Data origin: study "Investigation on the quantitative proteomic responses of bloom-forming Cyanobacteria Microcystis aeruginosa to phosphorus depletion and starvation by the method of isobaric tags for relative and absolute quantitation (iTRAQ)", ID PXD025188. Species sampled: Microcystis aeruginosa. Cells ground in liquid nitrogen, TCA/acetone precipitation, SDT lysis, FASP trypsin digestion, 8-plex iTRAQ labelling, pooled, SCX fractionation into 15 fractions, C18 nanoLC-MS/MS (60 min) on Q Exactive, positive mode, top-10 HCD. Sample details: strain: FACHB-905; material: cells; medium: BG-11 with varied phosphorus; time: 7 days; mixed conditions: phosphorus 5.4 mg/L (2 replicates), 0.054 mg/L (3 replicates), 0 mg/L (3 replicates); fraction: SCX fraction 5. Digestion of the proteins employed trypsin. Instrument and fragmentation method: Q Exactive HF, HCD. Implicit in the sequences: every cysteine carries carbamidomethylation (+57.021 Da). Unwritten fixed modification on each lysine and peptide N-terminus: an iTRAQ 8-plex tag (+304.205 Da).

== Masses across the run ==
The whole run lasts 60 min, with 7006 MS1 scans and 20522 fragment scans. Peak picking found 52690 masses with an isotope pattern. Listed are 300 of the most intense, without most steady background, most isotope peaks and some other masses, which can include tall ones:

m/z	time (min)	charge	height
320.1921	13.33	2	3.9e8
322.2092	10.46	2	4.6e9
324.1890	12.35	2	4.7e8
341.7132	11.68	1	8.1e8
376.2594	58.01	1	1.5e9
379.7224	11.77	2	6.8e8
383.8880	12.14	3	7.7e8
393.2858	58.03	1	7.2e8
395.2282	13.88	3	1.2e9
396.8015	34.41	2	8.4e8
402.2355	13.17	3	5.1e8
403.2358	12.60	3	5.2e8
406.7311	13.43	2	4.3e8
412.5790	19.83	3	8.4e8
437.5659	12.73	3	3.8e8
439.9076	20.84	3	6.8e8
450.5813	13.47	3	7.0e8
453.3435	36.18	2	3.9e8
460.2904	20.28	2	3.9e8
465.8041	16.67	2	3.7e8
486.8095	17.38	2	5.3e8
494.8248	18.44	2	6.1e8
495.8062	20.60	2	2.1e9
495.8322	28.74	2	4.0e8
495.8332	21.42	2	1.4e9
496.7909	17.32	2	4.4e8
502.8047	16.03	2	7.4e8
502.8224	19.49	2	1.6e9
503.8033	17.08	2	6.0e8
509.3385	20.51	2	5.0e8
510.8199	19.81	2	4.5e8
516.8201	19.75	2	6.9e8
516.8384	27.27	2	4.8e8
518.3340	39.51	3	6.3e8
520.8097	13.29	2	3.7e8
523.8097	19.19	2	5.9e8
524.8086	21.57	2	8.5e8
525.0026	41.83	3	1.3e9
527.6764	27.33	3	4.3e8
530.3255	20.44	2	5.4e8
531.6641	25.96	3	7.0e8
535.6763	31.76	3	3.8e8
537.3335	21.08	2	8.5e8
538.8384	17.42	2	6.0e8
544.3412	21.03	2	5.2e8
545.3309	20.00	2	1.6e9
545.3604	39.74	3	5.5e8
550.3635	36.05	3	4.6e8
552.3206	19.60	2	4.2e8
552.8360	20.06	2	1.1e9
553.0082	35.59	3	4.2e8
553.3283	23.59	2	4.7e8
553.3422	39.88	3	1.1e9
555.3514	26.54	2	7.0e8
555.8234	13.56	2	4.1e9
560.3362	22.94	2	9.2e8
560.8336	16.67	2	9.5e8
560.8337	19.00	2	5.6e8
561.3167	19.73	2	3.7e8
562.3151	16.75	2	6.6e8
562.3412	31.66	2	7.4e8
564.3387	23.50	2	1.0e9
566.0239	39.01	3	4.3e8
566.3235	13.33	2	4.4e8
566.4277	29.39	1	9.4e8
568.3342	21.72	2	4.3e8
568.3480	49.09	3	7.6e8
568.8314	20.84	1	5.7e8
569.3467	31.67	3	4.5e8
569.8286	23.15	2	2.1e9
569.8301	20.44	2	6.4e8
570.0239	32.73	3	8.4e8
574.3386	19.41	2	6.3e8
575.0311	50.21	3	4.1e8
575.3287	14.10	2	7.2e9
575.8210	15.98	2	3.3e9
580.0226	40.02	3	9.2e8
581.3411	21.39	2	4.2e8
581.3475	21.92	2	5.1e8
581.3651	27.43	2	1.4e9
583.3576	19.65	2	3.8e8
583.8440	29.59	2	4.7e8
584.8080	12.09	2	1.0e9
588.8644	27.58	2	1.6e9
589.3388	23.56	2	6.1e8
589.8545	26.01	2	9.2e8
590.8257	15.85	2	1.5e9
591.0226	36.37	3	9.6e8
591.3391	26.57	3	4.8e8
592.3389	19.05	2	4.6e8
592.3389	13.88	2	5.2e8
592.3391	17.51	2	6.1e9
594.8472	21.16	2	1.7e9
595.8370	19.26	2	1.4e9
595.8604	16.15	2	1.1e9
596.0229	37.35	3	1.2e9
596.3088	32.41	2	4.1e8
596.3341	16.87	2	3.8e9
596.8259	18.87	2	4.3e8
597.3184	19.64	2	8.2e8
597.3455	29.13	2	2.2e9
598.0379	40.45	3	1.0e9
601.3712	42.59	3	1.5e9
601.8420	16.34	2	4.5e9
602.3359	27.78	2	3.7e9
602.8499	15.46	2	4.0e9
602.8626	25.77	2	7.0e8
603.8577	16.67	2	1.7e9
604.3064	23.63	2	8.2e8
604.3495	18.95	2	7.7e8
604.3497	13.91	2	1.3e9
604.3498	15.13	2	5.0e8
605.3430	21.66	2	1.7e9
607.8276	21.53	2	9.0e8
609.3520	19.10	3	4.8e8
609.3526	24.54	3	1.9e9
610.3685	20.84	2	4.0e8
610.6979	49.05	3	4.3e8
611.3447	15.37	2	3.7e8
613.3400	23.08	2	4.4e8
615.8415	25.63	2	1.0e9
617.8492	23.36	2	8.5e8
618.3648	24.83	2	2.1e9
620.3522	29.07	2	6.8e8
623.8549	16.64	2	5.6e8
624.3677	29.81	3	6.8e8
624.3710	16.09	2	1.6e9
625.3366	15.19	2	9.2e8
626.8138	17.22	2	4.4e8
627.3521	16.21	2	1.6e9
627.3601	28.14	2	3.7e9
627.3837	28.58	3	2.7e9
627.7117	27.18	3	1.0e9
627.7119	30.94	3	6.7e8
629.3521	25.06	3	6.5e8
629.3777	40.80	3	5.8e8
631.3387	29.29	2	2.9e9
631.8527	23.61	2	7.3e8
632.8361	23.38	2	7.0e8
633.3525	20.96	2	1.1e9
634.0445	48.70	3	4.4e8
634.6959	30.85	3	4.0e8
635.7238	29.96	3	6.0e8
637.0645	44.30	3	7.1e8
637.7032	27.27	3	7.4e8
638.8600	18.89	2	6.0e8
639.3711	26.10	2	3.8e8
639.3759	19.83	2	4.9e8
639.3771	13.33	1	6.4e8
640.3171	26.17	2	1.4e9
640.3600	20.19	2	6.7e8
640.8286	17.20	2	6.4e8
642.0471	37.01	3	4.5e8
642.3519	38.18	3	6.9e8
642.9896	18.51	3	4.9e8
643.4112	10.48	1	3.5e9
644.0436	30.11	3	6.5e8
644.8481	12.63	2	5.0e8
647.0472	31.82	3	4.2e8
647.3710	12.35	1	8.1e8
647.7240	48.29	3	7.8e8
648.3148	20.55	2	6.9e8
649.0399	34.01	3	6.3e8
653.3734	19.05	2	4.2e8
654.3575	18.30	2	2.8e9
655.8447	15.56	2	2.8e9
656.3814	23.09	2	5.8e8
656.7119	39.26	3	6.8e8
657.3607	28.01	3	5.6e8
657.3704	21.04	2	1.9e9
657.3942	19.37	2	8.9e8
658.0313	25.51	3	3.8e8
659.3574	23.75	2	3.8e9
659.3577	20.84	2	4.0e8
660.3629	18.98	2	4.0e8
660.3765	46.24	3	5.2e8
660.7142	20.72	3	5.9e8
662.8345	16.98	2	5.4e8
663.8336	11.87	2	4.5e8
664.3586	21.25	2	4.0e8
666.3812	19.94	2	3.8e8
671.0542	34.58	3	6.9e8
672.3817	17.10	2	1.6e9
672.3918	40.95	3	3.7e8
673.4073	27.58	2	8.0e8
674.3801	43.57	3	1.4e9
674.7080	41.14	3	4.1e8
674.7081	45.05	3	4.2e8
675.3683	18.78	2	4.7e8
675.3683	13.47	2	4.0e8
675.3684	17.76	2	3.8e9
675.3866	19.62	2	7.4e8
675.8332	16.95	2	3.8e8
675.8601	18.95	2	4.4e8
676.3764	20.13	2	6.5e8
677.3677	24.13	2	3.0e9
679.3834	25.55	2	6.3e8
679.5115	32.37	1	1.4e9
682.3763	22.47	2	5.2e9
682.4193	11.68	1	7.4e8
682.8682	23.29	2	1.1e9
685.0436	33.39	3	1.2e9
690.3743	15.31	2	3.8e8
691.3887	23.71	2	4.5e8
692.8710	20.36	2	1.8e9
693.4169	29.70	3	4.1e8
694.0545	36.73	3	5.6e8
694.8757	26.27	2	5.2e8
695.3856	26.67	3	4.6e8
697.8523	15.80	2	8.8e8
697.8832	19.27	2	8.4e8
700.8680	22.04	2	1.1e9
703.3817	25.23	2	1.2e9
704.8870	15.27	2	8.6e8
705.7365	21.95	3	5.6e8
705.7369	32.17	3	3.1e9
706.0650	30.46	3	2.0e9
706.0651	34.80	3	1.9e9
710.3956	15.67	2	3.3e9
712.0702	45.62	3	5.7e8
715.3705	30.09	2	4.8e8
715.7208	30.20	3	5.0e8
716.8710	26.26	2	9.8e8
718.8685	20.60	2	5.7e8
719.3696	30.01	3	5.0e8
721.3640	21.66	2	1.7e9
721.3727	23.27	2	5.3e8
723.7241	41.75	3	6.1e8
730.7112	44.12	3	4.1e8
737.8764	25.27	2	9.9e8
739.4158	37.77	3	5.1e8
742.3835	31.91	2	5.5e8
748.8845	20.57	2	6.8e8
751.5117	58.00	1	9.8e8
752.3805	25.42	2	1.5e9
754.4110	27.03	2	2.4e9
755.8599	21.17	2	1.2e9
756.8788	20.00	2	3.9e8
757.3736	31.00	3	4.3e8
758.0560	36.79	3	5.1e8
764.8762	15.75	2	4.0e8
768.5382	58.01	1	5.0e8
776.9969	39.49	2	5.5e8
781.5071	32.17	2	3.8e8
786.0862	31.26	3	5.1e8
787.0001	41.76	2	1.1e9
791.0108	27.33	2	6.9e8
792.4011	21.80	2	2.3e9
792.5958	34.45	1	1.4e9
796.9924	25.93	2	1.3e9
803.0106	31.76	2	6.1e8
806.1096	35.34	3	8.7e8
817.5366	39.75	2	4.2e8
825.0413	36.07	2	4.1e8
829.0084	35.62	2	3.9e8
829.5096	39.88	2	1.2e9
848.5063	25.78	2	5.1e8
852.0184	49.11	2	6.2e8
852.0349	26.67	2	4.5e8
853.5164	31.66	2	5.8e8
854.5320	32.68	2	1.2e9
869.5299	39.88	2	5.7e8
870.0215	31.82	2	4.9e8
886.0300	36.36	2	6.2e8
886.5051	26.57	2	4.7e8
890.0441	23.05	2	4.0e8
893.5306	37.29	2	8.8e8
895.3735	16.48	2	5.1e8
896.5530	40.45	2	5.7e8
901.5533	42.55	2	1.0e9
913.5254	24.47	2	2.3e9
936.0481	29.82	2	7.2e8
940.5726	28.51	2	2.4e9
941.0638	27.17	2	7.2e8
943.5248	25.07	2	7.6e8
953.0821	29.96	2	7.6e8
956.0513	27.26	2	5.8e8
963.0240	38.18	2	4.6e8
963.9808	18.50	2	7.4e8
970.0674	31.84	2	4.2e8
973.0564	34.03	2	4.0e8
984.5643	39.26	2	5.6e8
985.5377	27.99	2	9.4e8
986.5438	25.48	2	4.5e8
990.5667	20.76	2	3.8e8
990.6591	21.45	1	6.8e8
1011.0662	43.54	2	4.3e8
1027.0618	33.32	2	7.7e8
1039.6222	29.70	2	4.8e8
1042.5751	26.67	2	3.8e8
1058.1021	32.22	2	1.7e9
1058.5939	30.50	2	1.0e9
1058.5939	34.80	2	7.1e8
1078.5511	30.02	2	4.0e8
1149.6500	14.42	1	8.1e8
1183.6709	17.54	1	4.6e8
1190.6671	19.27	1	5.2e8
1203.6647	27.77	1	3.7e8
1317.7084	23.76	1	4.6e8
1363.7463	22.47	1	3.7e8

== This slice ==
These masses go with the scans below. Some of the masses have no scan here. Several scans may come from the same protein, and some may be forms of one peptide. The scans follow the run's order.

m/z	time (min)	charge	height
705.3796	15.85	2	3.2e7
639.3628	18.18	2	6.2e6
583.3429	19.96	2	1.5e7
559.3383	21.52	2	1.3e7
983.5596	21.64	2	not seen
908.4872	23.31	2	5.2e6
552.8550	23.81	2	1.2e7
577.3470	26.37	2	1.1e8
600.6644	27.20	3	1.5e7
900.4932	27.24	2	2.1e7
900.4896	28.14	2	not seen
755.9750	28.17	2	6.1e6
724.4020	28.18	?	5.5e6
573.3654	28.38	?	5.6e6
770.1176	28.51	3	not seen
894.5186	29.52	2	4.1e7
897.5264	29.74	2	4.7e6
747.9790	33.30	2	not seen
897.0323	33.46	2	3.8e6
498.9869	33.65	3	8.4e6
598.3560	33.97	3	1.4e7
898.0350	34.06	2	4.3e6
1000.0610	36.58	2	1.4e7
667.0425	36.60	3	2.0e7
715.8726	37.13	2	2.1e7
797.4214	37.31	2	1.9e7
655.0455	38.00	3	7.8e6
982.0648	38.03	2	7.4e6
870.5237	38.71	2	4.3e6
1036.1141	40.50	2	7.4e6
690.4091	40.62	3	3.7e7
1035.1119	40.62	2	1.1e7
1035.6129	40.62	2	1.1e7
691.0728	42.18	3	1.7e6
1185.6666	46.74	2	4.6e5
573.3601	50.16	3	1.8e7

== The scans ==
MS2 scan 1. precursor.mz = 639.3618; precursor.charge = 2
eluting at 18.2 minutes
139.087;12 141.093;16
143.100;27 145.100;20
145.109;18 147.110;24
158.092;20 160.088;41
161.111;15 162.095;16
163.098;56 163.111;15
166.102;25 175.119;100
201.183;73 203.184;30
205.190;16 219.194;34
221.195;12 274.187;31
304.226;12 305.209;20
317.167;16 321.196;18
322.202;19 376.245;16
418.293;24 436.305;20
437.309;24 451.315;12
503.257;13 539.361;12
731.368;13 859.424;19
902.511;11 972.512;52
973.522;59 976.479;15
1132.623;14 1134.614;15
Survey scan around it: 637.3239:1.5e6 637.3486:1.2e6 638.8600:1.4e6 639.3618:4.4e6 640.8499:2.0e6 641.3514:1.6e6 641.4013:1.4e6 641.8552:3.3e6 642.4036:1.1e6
Candidates, best first: {"LQVEQAER picked at isotope +1": "confident"}
Peaks accounted for:
- y1, 175.119
- b1, 418.293
- y1-NH3, 158.092
- y7, 859.424
- y6, 731.368
- y4, 503.257
- b5, 902.511

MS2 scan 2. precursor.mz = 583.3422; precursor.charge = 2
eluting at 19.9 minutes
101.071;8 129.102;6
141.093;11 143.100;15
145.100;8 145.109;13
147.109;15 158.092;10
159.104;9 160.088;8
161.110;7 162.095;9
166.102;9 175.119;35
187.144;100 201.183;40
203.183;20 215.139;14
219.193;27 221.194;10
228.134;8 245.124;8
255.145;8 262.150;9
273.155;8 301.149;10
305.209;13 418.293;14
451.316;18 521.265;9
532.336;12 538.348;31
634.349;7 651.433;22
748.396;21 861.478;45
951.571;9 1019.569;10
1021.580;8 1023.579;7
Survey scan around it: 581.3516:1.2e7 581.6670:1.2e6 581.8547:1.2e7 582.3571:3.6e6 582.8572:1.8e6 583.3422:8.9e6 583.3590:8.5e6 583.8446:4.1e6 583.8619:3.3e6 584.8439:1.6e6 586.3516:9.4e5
Candidates, best first: {"LNLSTASR": "confident"}
Peaks accounted for:
- y1, 175.119
- y7, 748.396
- b1, 418.293
- cleaved tag, 305.209
- b2, 532.336
- y1-NH3, 158.092
- y2, 262.150
- y5, 521.265
- y2-NH3, 245.124
- y6, 634.349

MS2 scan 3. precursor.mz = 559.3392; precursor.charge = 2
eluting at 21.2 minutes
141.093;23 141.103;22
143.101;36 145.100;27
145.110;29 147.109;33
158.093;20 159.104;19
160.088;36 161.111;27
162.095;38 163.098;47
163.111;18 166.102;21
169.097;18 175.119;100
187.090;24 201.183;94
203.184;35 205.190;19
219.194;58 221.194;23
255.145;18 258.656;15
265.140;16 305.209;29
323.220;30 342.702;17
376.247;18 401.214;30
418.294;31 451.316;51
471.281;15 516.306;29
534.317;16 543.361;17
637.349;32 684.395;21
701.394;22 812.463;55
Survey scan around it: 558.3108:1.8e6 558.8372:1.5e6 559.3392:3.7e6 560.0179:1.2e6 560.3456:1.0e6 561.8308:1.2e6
Candidates, best first: unassigned

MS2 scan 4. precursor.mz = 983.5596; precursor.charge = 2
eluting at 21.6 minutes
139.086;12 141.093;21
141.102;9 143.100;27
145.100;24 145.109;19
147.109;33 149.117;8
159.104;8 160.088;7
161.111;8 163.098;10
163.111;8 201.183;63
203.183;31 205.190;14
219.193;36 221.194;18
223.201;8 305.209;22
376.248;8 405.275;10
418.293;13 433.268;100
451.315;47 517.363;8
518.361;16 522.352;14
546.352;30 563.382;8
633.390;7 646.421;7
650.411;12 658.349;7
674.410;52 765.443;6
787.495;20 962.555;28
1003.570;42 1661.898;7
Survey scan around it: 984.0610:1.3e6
Candidates, best first: {"QLQITDPTNQAK picked at isotope +1": "confident"}
Peaks accounted for:
- b1, 433.268
- b3, 674.410
- y1, 451.315
- b6, 1003.570
- b2, 546.352
- y6, 962.555
- cleaved tag, 305.209
- b4, 787.495
- a2, 518.361
- y2, 522.352
- y3, 650.411
- a1, 405.275
- y3-NH3, 633.390
- a3, 646.421

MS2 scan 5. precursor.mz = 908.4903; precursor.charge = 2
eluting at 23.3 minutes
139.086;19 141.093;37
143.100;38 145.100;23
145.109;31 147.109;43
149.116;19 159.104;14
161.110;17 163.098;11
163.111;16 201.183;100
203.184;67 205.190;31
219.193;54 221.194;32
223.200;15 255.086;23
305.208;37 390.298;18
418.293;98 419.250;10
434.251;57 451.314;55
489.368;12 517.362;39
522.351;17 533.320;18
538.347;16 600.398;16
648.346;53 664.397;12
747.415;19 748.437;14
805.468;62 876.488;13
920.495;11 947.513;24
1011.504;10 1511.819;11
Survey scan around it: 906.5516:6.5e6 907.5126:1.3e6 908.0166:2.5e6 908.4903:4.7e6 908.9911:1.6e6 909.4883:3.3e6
Candidates, best first: {"LVM[Oxidation]MTN[Deamidated]GPEAK": "fairly confident", "LVMM[Oxidation]TN[Deamidated]GPEAK": "doubtful"}
The site of the modification is ambiguous.
Peaks accounted for under the best match:
- b1, 418.293
- y5, 805.468
- y1, 451.314
- b2, 517.362
- cleaved tag, 305.208
- b6-CH4SO, 947.513
- a1, 390.298
- y2, 522.351
- b3-CH4SO, 600.398
- y4, 748.437
- prec-CH4SO^2, 876.488
- a2, 489.368
- b3, 664.397
- y6, 920.495
- b6, 1011.504

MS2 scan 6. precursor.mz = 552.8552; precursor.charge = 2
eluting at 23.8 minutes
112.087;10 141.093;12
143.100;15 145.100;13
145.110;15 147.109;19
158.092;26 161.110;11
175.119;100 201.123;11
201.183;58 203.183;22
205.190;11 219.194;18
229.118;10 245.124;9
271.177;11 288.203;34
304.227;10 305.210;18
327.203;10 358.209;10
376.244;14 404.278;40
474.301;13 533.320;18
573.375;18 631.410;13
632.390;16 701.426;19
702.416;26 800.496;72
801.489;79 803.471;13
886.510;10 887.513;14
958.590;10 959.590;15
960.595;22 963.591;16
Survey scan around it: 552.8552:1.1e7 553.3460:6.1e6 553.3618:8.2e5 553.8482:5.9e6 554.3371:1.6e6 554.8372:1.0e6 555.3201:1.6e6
Candidates, best first: {"VVQVLSR": "leaning"}
Peaks accounted for:
- y1, 175.119
- b1, 404.278
- y1-NH3, 158.092
- y6, 701.426
- cleaved tag, 305.210
- y4, 474.301
- b3, 631.410
- int VQV, 327.203
- imm. R-NH3, 112.087
- y3-NH3, 358.209
- y2-NH3, 245.124

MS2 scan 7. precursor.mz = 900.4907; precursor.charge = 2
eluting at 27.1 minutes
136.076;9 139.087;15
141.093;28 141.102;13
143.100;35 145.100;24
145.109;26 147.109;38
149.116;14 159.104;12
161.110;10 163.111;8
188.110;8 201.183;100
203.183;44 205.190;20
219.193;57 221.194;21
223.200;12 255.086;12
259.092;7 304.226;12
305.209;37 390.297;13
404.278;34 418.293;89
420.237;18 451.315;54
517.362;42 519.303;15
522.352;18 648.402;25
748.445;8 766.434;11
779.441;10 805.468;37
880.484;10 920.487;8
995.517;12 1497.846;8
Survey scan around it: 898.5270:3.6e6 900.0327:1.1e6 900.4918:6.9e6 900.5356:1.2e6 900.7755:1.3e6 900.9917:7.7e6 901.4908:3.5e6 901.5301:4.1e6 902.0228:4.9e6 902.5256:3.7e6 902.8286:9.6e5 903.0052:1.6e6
Against scan 5, this peptide measures about 16.00 Da lighter. Recurring here: scan 5's b1, b2, y1, y2, y4, y5 and y6. Shifted by that mass: scan 5's b3 to 648.402, b6 to 995.517.
Candidates, best first: {"LVMMTN[Deamidated]GPEAK": "confident"}
Peaks accounted for:
- b1, 418.293
- y1, 451.315
- b2, 517.362
- cleaved tag, 305.209
- y5, 805.468
- b3, 648.402
- y2, 522.352
- a1, 390.297
- b6, 995.517
- b4, 779.441
- b5, 880.484
- y4, 748.445
- y6, 920.487

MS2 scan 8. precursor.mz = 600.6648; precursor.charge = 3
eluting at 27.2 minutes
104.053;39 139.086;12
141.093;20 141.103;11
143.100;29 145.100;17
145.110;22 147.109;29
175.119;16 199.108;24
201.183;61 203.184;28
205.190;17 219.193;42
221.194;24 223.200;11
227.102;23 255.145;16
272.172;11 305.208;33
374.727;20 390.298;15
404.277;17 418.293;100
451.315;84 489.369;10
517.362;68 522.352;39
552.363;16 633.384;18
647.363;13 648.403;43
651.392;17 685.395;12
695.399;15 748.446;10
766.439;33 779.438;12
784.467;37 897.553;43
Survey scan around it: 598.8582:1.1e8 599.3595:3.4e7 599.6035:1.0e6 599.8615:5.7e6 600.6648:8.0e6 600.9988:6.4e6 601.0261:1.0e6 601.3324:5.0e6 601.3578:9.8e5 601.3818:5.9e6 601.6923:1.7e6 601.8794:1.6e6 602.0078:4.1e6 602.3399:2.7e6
The same neutral mass as scan 7, at another charge and at about the same time. Shared peaks include that scan's b1, b2, b3, b4, y1, y2 and y4.
Candidates, best first: {"LVMMTN[Deamidated]GPEAK": "fairly confident"}
Peaks accounted for:
- b1, 418.293
- y1, 451.315
- b2, 517.362
- b3, 648.403
- imm. M, 104.053
- y2, 522.352
- cleaved tag, 305.208
- int PE-CO, 199.108
- int PE, 227.102
- y4^2, 374.727
- y3-H2O, 633.384
- y3, 651.392
- a1, 390.298
- b4, 779.438
- y4, 748.446
- a2, 489.369

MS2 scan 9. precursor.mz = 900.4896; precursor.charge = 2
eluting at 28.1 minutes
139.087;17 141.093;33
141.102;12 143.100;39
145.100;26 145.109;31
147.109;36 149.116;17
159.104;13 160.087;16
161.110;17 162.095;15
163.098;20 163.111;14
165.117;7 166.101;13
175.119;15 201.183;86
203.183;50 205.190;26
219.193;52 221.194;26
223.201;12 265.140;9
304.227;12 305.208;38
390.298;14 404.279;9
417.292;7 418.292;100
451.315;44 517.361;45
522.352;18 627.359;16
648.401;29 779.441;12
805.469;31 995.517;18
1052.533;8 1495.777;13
Same precursor as scan 7. Recurring here: scan 7's b1, b2, b3, b4, b6, y1, y2 and y5.
Candidates, best first: {"LVMMTN[Deamidated]GPEAK": "confident"}
Peaks accounted for:
- b1, 418.292
- b2, 517.361
- y1, 451.315
- cleaved tag, 305.208
- y5, 805.469
- b3, 648.401
- b6, 995.517
- y2, 522.352
- a1, 390.298
- b4, 779.441
- b7, 1052.533

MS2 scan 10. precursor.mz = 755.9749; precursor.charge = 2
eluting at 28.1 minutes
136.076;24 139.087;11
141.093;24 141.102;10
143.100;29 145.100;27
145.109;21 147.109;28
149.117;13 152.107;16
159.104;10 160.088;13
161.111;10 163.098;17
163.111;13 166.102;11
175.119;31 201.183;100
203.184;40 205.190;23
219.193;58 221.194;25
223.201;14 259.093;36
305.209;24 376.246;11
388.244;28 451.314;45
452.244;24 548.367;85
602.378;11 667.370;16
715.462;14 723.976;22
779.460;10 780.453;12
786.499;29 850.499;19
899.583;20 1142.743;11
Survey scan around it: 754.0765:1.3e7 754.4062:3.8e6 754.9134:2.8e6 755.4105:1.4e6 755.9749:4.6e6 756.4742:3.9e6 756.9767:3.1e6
Candidates, best first: {"M[Oxidation]LTIALPK": "confident"}
Peaks accounted for:
- y2, 548.367
- y1, 451.314
- b5-CH4SO, 786.499
- cleaved tag, 305.209
- b1, 452.244
- prec-CH4SO^2, 723.976
- b6-CH4SO, 899.583
- b5, 850.499
- y4-NH3, 715.462
- b3-CH4SO, 602.378
- b4, 779.460

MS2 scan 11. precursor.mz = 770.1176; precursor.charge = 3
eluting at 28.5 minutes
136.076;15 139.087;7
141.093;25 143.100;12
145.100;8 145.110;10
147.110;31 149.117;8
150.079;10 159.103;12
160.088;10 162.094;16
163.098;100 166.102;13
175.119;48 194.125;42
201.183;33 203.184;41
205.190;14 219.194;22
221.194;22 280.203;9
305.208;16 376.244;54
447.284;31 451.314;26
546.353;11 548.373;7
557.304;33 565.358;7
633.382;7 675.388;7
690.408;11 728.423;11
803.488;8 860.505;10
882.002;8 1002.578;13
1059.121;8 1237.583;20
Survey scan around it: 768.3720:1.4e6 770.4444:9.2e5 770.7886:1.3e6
Candidates, best first: unidentified

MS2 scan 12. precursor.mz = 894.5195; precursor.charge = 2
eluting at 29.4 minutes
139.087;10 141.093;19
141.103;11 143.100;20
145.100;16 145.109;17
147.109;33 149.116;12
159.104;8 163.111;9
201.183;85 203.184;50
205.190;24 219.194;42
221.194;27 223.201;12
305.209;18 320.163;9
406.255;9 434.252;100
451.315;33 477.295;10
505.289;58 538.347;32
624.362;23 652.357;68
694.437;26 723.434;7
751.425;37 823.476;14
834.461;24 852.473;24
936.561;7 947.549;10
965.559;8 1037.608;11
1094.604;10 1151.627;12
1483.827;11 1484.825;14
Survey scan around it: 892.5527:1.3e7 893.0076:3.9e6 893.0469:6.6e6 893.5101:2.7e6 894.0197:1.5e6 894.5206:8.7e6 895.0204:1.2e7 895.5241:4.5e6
Candidates, best first: {"EAFVTIEGVSK": "confident"}
Peaks accounted for:
- b1, 434.252
- b3, 652.357
- b2, 505.289
- b4, 751.425
- y1, 451.315
- y2, 538.347
- y4, 694.437
- b5-H2O, 834.461
- b5, 852.473
- a3, 624.362
- cleaved tag, 305.209
- y5, 823.476
- b8, 1151.627
- y7, 1037.608
- b7, 1094.604
- b6-H2O, 947.549
- a2, 477.295
- a1, 406.255
- b6, 965.559
- y6, 936.561
- a4, 723.434

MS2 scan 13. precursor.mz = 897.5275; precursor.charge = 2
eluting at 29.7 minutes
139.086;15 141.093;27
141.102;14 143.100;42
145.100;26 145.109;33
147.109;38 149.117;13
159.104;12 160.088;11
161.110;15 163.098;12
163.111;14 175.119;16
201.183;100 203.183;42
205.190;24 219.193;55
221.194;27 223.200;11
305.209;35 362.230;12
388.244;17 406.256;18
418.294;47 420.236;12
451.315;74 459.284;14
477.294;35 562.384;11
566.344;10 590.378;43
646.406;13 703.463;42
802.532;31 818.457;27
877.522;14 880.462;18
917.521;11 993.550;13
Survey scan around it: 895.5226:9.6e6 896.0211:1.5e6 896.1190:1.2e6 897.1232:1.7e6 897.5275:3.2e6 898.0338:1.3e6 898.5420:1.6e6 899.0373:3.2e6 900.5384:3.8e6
Candidates, best first: {"IIN[Deamidated]GDVPESLK": "fairly confident"}
Peaks accounted for:
- y1, 451.315
- b1, 418.294
- cleaved tag, 305.209
- b5, 818.457
- y5, 877.522
- b3, 646.406
- b6, 917.521

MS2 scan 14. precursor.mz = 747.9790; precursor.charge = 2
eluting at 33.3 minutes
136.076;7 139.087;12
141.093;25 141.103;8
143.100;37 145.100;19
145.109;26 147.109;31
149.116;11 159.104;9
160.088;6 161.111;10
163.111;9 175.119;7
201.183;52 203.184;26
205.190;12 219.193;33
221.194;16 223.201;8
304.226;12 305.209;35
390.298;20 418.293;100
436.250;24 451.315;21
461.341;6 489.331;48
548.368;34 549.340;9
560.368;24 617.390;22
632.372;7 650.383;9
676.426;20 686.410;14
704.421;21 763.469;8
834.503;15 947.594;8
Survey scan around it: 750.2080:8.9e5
Relative to scan 10, this peptide measures about 15.99 Da lighter. Shared peaks include that scan's y1 and y2. Moved by the same mass: that scan's b1 to 436.250, b4 to 763.469, b5 to 834.503.
Candidates, best first: {"MLTIALPK": "confident"}
Peaks accounted for:
- cleaved tag, 305.209
- y2, 548.368
- b1, 436.250
- y1, 451.315
- b5, 834.503
- b3, 650.383
- b2, 549.340
- b6, 947.594
- b4, 763.469
- b3-H2O, 632.372

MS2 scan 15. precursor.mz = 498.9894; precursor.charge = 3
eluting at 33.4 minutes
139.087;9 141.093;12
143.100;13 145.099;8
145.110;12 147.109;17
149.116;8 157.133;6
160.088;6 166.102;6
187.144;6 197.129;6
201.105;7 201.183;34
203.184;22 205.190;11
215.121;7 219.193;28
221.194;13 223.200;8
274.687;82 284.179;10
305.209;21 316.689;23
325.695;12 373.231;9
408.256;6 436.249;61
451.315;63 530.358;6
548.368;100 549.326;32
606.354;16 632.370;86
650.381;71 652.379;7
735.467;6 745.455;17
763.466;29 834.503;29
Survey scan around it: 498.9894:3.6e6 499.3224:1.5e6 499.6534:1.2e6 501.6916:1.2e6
Same neutral mass as scan 14, at another charge and at about the same time. The peaks in common include that scan's b1, b3, b4, b5, y1 and y2.
Candidates, best first: {"MLTIALPK": "confident"}
Peaks accounted for:
- y2, 548.368
- b3-H2O, 632.370
- y2^2, 274.687
- b3, 650.381
- y1, 451.315
- b1, 436.249
- b4, 763.466
- b5, 834.503
- cleaved tag, 305.209
- b4-H2O, 745.455
- a1, 408.256
- y7^2, 530.358
- a4, 735.467

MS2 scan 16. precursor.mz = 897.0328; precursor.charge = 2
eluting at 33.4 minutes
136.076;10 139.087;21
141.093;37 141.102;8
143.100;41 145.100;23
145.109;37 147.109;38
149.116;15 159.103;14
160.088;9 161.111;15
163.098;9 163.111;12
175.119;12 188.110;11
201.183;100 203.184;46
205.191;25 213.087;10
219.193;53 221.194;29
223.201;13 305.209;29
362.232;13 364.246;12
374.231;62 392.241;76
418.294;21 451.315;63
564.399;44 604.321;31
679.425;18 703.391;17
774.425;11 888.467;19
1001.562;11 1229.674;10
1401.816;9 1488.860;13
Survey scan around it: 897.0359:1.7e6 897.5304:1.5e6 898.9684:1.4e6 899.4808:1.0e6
Candidates, best first: {"SPDVANLIDLK": "confident"}
Peaks accounted for:
- b1, 392.241
- y1, 451.315
- y2, 564.399
- b3, 604.321
- cleaved tag, 305.209
- b6, 888.467
- y3, 679.425
- b4, 703.391
- a1, 364.246
- b5, 774.425
- y10, 1401.816

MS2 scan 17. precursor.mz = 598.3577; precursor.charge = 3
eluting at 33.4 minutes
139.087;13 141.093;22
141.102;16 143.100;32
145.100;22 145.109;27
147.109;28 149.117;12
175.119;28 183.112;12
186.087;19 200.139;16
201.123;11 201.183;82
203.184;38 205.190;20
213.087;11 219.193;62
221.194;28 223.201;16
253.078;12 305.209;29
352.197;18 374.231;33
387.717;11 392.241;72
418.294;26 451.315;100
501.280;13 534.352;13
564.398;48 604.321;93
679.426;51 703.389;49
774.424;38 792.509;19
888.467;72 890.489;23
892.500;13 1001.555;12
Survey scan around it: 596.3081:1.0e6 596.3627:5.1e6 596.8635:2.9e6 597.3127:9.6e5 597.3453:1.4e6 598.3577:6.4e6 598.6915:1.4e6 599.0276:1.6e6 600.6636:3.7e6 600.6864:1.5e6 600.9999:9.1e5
Same neutral mass as scan 16, in a different charge state and at about the same time. The peaks in common include scan 16's b1, b3, b4, b5, b6, y1, y2 and y3.
Candidates, best first: {"SPDVANLIDLK": "confident"}
Peaks accounted for:
- y1, 451.315
- b3, 604.321
- b1, 392.241
- b6, 888.467
- y3, 679.426
- b4, 703.389
- y2, 564.398
- b5, 774.424
- cleaved tag, 305.209
- int AN, 186.087
- y4, 792.509
- b7, 1001.555
- int PD, 213.087

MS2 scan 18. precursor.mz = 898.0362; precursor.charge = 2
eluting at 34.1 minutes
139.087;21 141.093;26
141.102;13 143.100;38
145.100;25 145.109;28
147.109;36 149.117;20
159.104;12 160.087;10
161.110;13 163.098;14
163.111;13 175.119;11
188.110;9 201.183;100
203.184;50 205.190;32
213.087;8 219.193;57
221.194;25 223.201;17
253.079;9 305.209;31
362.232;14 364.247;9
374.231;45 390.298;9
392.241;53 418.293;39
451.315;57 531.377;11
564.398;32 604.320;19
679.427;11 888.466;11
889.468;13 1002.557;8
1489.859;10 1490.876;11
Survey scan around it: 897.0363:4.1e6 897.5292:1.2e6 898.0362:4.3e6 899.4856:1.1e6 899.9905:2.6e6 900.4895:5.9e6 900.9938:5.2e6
Candidates, best first: {"SPDVANLIDLK picked at isotope +2": "confident"}
Peaks accounted for:
- y1, 451.315
- b1, 392.241
- y2, 564.398
- cleaved tag, 305.209
- b3, 604.320
- b6 isotope, 889.468
- b6, 888.466
- y3, 679.427
- a1, 364.247

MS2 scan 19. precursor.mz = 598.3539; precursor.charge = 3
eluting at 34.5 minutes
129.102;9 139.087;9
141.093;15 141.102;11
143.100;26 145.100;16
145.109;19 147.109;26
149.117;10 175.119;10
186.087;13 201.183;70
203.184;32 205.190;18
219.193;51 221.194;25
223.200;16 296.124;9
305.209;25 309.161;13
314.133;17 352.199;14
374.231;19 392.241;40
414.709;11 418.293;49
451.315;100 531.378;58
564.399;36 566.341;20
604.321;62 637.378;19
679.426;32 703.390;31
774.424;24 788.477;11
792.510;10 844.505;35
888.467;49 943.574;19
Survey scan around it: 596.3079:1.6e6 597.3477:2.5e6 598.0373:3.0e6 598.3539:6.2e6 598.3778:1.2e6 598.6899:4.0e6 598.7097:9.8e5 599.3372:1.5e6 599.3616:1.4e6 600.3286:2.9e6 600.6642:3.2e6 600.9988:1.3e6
Same neutral mass as scan 16, at another charge. The peaks in common include that scan's b1, b3, b4, b5, b6, y1, y2 and y3.
Candidates, best first: {"SPDVANLIDLK": "fairly confident"}
Peaks accounted for:
- y1, 451.315
- b3, 604.321
- b6, 888.467
- b1, 392.241
- y2, 564.399
- y3, 679.426
- b4, 703.390
- cleaved tag, 305.209
- b5, 774.424
- y4, 792.510

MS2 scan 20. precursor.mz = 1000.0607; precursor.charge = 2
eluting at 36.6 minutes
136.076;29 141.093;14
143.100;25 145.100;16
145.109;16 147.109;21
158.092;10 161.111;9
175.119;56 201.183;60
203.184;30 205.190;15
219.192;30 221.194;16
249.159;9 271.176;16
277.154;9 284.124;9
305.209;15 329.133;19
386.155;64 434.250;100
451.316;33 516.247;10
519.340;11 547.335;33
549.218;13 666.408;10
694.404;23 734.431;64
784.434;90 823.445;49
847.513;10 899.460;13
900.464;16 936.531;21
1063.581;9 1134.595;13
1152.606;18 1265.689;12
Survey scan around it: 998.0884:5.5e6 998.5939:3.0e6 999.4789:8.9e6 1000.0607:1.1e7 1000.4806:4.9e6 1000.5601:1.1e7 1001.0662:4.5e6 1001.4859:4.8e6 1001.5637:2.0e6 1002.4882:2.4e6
Candidates, best first: {"ELFEISELPGEK": "confident"}
Peaks accounted for:
- b1, 434.250
- y4, 734.431
- b4, 823.445
- b2, 547.335
- y1, 451.316
- b3, 694.404
- b5, 936.531
- b7, 1152.606
- cleaved tag, 305.209
- b7-H2O, 1134.595
- b8, 1265.689
- a2, 519.340
- a3, 666.408
- y5, 847.513
- int PGE, 284.124
- y7, 1063.581

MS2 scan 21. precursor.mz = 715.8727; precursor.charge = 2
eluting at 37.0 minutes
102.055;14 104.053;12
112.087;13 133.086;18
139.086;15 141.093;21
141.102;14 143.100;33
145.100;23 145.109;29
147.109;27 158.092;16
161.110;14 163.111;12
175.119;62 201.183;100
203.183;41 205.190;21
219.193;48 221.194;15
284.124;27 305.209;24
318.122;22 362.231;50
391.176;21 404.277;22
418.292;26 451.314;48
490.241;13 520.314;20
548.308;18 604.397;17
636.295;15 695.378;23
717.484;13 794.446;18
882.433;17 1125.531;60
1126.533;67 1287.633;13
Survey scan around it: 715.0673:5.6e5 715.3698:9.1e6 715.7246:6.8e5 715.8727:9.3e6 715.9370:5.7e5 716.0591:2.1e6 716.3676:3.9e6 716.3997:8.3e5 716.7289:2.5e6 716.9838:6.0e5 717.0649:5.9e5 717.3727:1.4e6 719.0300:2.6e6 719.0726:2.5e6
Candidates, best first: {"GWFVVMACR picked at isotope +1": "confident"}
Peaks accounted for:
- y1, 175.119
- b1, 362.231
- cleaved tag, 305.209
- b3, 695.378
- y2-NH3, 318.122
- a2, 520.314
- b4, 794.446
- b2, 548.308
- y7, 882.433
- y1-NH3, 158.092
- y5, 636.295
- imm. R-NH3, 112.087
- imm. M, 104.053

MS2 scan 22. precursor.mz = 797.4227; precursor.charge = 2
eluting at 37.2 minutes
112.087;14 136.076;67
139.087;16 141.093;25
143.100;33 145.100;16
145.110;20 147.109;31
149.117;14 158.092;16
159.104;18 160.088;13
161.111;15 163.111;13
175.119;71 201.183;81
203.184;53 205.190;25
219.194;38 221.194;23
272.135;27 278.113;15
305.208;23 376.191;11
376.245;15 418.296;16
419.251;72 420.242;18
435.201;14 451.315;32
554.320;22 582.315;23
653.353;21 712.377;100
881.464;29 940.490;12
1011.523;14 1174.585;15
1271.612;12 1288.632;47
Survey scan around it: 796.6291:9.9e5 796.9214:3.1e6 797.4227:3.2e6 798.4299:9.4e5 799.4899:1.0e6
Candidates, best first: {"NYALDFLYNR picked at isotope +1": "confident"}
Peaks accounted for:
- y5, 712.377
- b1, 419.251
- y1, 175.119
- imm. Y, 136.076
- b5, 881.464
- y2-NH3, 272.135
- b2, 582.315
- a2, 554.320
- b3, 653.353
- y1-NH3, 158.092
- int YN, 278.113
- y9, 1174.585
- y3-NH3, 435.201
- y8, 1011.523
- imm. R-NH3, 112.087
- y7, 940.490

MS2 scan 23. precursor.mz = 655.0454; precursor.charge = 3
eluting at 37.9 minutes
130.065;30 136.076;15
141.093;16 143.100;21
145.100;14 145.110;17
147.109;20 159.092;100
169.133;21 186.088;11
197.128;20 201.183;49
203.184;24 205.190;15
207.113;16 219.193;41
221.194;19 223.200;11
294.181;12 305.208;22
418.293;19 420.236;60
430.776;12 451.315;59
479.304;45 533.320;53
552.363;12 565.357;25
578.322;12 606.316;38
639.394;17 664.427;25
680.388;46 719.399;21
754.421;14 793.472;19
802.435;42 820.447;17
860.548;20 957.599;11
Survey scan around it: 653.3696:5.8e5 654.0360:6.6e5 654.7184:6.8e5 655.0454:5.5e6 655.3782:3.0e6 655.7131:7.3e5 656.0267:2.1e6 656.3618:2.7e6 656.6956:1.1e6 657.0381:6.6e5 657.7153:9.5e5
Candidates, best first: {"DWITWPPVVNK": "confident"}
Peaks accounted for:
- imm. W, 159.092
- b1, 420.236
- y1, 451.315
- y6^2, 479.304
- b4-H2O, 802.435
- b2, 606.316
- y3, 664.427
- y2, 565.357
- cleaved tag, 305.208
- b3, 719.399
- int PV-CO, 169.133
- int PV, 197.128
- y5, 860.548
- b4, 820.447
- y5^2, 430.776
- int PPV, 294.181
- a2, 578.322
- y6, 957.599
Probable co-eluting peptide: LDFIGQSFDSTK (3+), giving b2 533.320, y2 552.363, y3 639.394, b3 680.388, y4 754.421, b4 793.472

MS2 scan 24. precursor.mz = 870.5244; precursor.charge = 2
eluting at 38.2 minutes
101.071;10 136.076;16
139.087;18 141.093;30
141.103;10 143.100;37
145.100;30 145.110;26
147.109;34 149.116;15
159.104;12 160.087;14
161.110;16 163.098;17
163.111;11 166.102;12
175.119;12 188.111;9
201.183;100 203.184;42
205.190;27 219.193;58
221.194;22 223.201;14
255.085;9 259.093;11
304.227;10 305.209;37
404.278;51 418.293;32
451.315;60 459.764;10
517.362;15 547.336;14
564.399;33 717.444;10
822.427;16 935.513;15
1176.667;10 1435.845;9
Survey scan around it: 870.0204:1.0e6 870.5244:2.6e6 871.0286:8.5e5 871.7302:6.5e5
Candidates, best first: {"LESMGLIQLK": "confident"}
Peaks accounted for:
- y1, 451.315
- cleaved tag, 305.209
- y2, 564.399
- b1, 418.293
- b5, 822.427
- b6, 935.513
- b2, 547.336
- imm. Q, 101.071

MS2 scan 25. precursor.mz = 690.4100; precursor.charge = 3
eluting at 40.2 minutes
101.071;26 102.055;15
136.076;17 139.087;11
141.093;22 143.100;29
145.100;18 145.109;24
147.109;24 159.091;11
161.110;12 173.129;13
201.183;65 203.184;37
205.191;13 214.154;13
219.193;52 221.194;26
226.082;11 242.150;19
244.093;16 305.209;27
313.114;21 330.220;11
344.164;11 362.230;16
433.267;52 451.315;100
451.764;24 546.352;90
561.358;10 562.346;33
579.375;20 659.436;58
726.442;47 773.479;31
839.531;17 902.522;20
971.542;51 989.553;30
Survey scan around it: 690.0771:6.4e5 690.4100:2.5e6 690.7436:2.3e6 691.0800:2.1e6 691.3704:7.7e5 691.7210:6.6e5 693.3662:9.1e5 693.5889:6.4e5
Candidates, best first: {"GALLNESIQIFQK": "confident"}
Peaks accounted for:
- y1, 451.315
- b3, 546.352
- b4, 659.436
- b2, 433.267
- b7-H2O, 971.542
- y3, 726.442
- y2-NH3, 562.346
- b5, 773.479
- b7, 989.553
- cleaved tag, 305.209
- imm. Q, 101.071
- y2, 579.375
- b6, 902.522
- int IQ, 242.150
- y4, 839.531
- b1, 362.230
- int NE, 244.093
- imm. E, 102.055
- int IQ-CO, 214.154
- int NE-H2O, 226.082

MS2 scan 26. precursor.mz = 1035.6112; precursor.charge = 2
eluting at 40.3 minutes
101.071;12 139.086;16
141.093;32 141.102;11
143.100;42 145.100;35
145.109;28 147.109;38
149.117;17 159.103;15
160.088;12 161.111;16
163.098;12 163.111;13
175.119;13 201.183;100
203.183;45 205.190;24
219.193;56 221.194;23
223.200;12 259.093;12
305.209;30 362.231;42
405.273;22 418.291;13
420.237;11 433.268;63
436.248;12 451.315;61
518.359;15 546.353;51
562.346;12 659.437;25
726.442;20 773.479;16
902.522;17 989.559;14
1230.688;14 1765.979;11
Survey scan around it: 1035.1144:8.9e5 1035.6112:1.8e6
Candidates, best first: {"GALLNESIQIFQK picked at isotope +1": "confident"}
Peaks accounted for:
- b2, 433.268
- y1, 451.315
- b3, 546.353
- b1, 362.231
- cleaved tag, 305.209
- b4, 659.437
- a2, 405.273
- y3, 726.442
- b6, 902.522
- b5, 773.479
- a3, 518.359
- b9, 1230.688
- b7, 989.559
- y2-NH3, 562.346
- imm. Q, 101.071

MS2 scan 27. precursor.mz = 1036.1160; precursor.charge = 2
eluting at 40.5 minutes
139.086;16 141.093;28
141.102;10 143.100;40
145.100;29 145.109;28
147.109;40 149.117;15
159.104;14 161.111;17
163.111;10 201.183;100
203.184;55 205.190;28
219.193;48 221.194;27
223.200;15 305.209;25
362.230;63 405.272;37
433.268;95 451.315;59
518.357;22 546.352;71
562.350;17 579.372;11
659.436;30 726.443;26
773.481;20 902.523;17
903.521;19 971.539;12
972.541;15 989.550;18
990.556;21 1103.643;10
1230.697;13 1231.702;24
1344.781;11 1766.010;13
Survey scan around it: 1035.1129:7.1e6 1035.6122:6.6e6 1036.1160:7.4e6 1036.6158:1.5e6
Candidates, best first: {"GALLNESIQIFQK picked at isotope +2": "confident"}
Peaks accounted for:
- b2, 433.268
- b3, 546.352
- b1, 362.230
- y1, 451.315
- a2, 405.272
- b4, 659.436
- y3, 726.443
- cleaved tag, 305.209
- b9 isotope, 1231.702
- a3, 518.357
- b7 isotope, 990.556
- b5, 773.481
- b6 isotope, 903.521
- b7, 989.550
- b6, 902.523
- y2-NH3, 562.350
- b7-H2O isotope, 972.541
- b9, 1230.697
- b7-H2O, 971.539
- y2, 579.372

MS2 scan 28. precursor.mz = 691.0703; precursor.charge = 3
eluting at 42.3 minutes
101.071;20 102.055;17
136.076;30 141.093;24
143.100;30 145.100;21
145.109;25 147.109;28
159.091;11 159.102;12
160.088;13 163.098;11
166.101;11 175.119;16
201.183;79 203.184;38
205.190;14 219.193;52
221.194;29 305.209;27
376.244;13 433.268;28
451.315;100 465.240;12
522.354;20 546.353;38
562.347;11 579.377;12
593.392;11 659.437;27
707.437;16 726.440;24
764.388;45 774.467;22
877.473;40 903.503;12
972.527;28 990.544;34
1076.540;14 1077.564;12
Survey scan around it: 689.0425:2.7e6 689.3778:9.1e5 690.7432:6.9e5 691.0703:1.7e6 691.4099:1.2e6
Candidates, best first: {"GALLN[Deamidated]ESIQIFQK picked at isotope +1": "fairly confident"}
Peaks accounted for:
- y1, 451.315
- b3, 546.353
- b7, 990.544
- b7-H2O, 972.527
- b2, 433.268
- b4, 659.437
- y3, 726.440
- b5, 774.467
- imm. Q, 101.071
- imm. E, 102.055
- b6, 903.503
- y2, 579.377
- y2-NH3, 562.347

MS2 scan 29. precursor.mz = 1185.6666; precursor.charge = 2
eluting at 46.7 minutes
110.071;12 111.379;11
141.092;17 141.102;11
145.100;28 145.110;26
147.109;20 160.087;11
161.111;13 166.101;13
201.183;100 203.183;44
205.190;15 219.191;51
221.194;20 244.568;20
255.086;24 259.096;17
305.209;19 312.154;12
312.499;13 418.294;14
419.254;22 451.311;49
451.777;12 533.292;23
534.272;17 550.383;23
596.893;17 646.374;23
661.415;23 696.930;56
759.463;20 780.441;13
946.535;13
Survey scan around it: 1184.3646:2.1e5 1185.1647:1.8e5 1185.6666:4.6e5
Candidates, best first: none found

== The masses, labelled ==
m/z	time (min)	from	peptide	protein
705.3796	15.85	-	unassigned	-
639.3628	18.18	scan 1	LQVEQAER picked at isotope +1	clpB
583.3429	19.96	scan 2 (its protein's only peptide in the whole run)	LNLSTASR	Rho termination factor-like N-terminal domain-containing protein (B0JSF5) (rests on one peptide)
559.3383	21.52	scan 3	unassigned	-
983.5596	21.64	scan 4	QLQITDPTNQAK picked at isotope +1	hisG
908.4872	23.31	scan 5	LVM[Oxidation]MTN[Deamidated]GPEAK (site uncertain)	Bicarbonate transport system ATP-binding protein (B0JXJ7)
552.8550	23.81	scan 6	VVQVLSR (uncertain)	clpB, if the peptide is right
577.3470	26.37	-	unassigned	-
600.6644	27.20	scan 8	LVMMTN[Deamidated]GPEAK	Bicarbonate transport system ATP-binding protein (B0JXJ7)
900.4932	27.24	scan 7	LVMMTN[Deamidated]GPEAK	Bicarbonate transport system ATP-binding protein (B0JXJ7)
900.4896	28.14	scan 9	LVMMTN[Deamidated]GPEAK	Bicarbonate transport system ATP-binding protein (B0JXJ7)
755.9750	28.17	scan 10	M[Oxidation]LTIALPK	hisG
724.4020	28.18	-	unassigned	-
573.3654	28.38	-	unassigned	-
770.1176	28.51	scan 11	unassigned	-
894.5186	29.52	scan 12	EAFVTIEGVSK	Bicarbonate transport system ATP-binding protein (B0JXJ7)
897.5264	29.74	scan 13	IIN[Deamidated]GDVPESLK	clpB
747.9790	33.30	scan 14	MLTIALPK	hisG
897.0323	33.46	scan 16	SPDVANLIDLK	hisG
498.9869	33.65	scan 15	MLTIALPK	hisG
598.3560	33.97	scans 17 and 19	SPDVANLIDLK	hisG
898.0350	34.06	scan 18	SPDVANLIDLK picked at isotope +2	hisG
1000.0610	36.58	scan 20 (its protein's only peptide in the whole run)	ELFEISELPGEK	Hemolysin (B0JI42) (rests on one peptide)
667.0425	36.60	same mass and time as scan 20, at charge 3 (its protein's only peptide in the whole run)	ELFEISELPGEK	Hemolysin (B0JI42) (rests on one peptide)
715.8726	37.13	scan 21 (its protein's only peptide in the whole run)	GWFVVMACR picked at isotope +1	por (rests on one peptide)
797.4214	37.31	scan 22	NYALDFLYNR picked at isotope +1	Bicarbonate transport system ATP-binding protein (B0JXJ7)
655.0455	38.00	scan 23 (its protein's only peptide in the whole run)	DWITWPPVVNK	Rieske domain-containing protein (B0JJI9) (rests on one peptide)
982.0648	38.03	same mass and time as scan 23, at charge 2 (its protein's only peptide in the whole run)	DWITWPPVVNK	Rieske domain-containing protein (B0JJI9) (rests on one peptide)
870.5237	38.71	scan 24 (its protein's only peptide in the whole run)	LESMGLIQLK	AAA+ family ATPase (B0JV19) (rests on one peptide)
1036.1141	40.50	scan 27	GALLNESIQIFQK picked at isotope +2	hisG
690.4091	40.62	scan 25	GALLNESIQIFQK	hisG
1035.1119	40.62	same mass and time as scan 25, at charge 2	GALLNESIQIFQK	hisG
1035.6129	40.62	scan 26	GALLNESIQIFQK picked at isotope +1	hisG
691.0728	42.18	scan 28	GALLN[Deamidated]ESIQIFQK picked at isotope +1	hisG
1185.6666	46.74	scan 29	unassigned	-
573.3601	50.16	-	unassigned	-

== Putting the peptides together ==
- Scans 1 and 13: 2 peptides of Chaperone protein ClpB (clpB, B0JQ24). These scans cover residues 225-235 and 489-496 of its 886 residues. Scan 6 may belong here too.
- Scans 4, 10, 14, 15, 16, 17, 18, 19, 25, 26, 27 and 28: 4 peptides of ATP phosphoribosyltransferase (hisG, B0JK88). These scans cover residues 1-21, 36-47 and 79-89 of its 216 residues.
- Scans 5, 7, 8, 9, 12 and 22: 3 peptides of Bicarbonate transport system ATP-binding protein (MAE_20020, B0JXJ7). These scans cover residues 18-28, 224-234 and 263-272 of its 279 residues.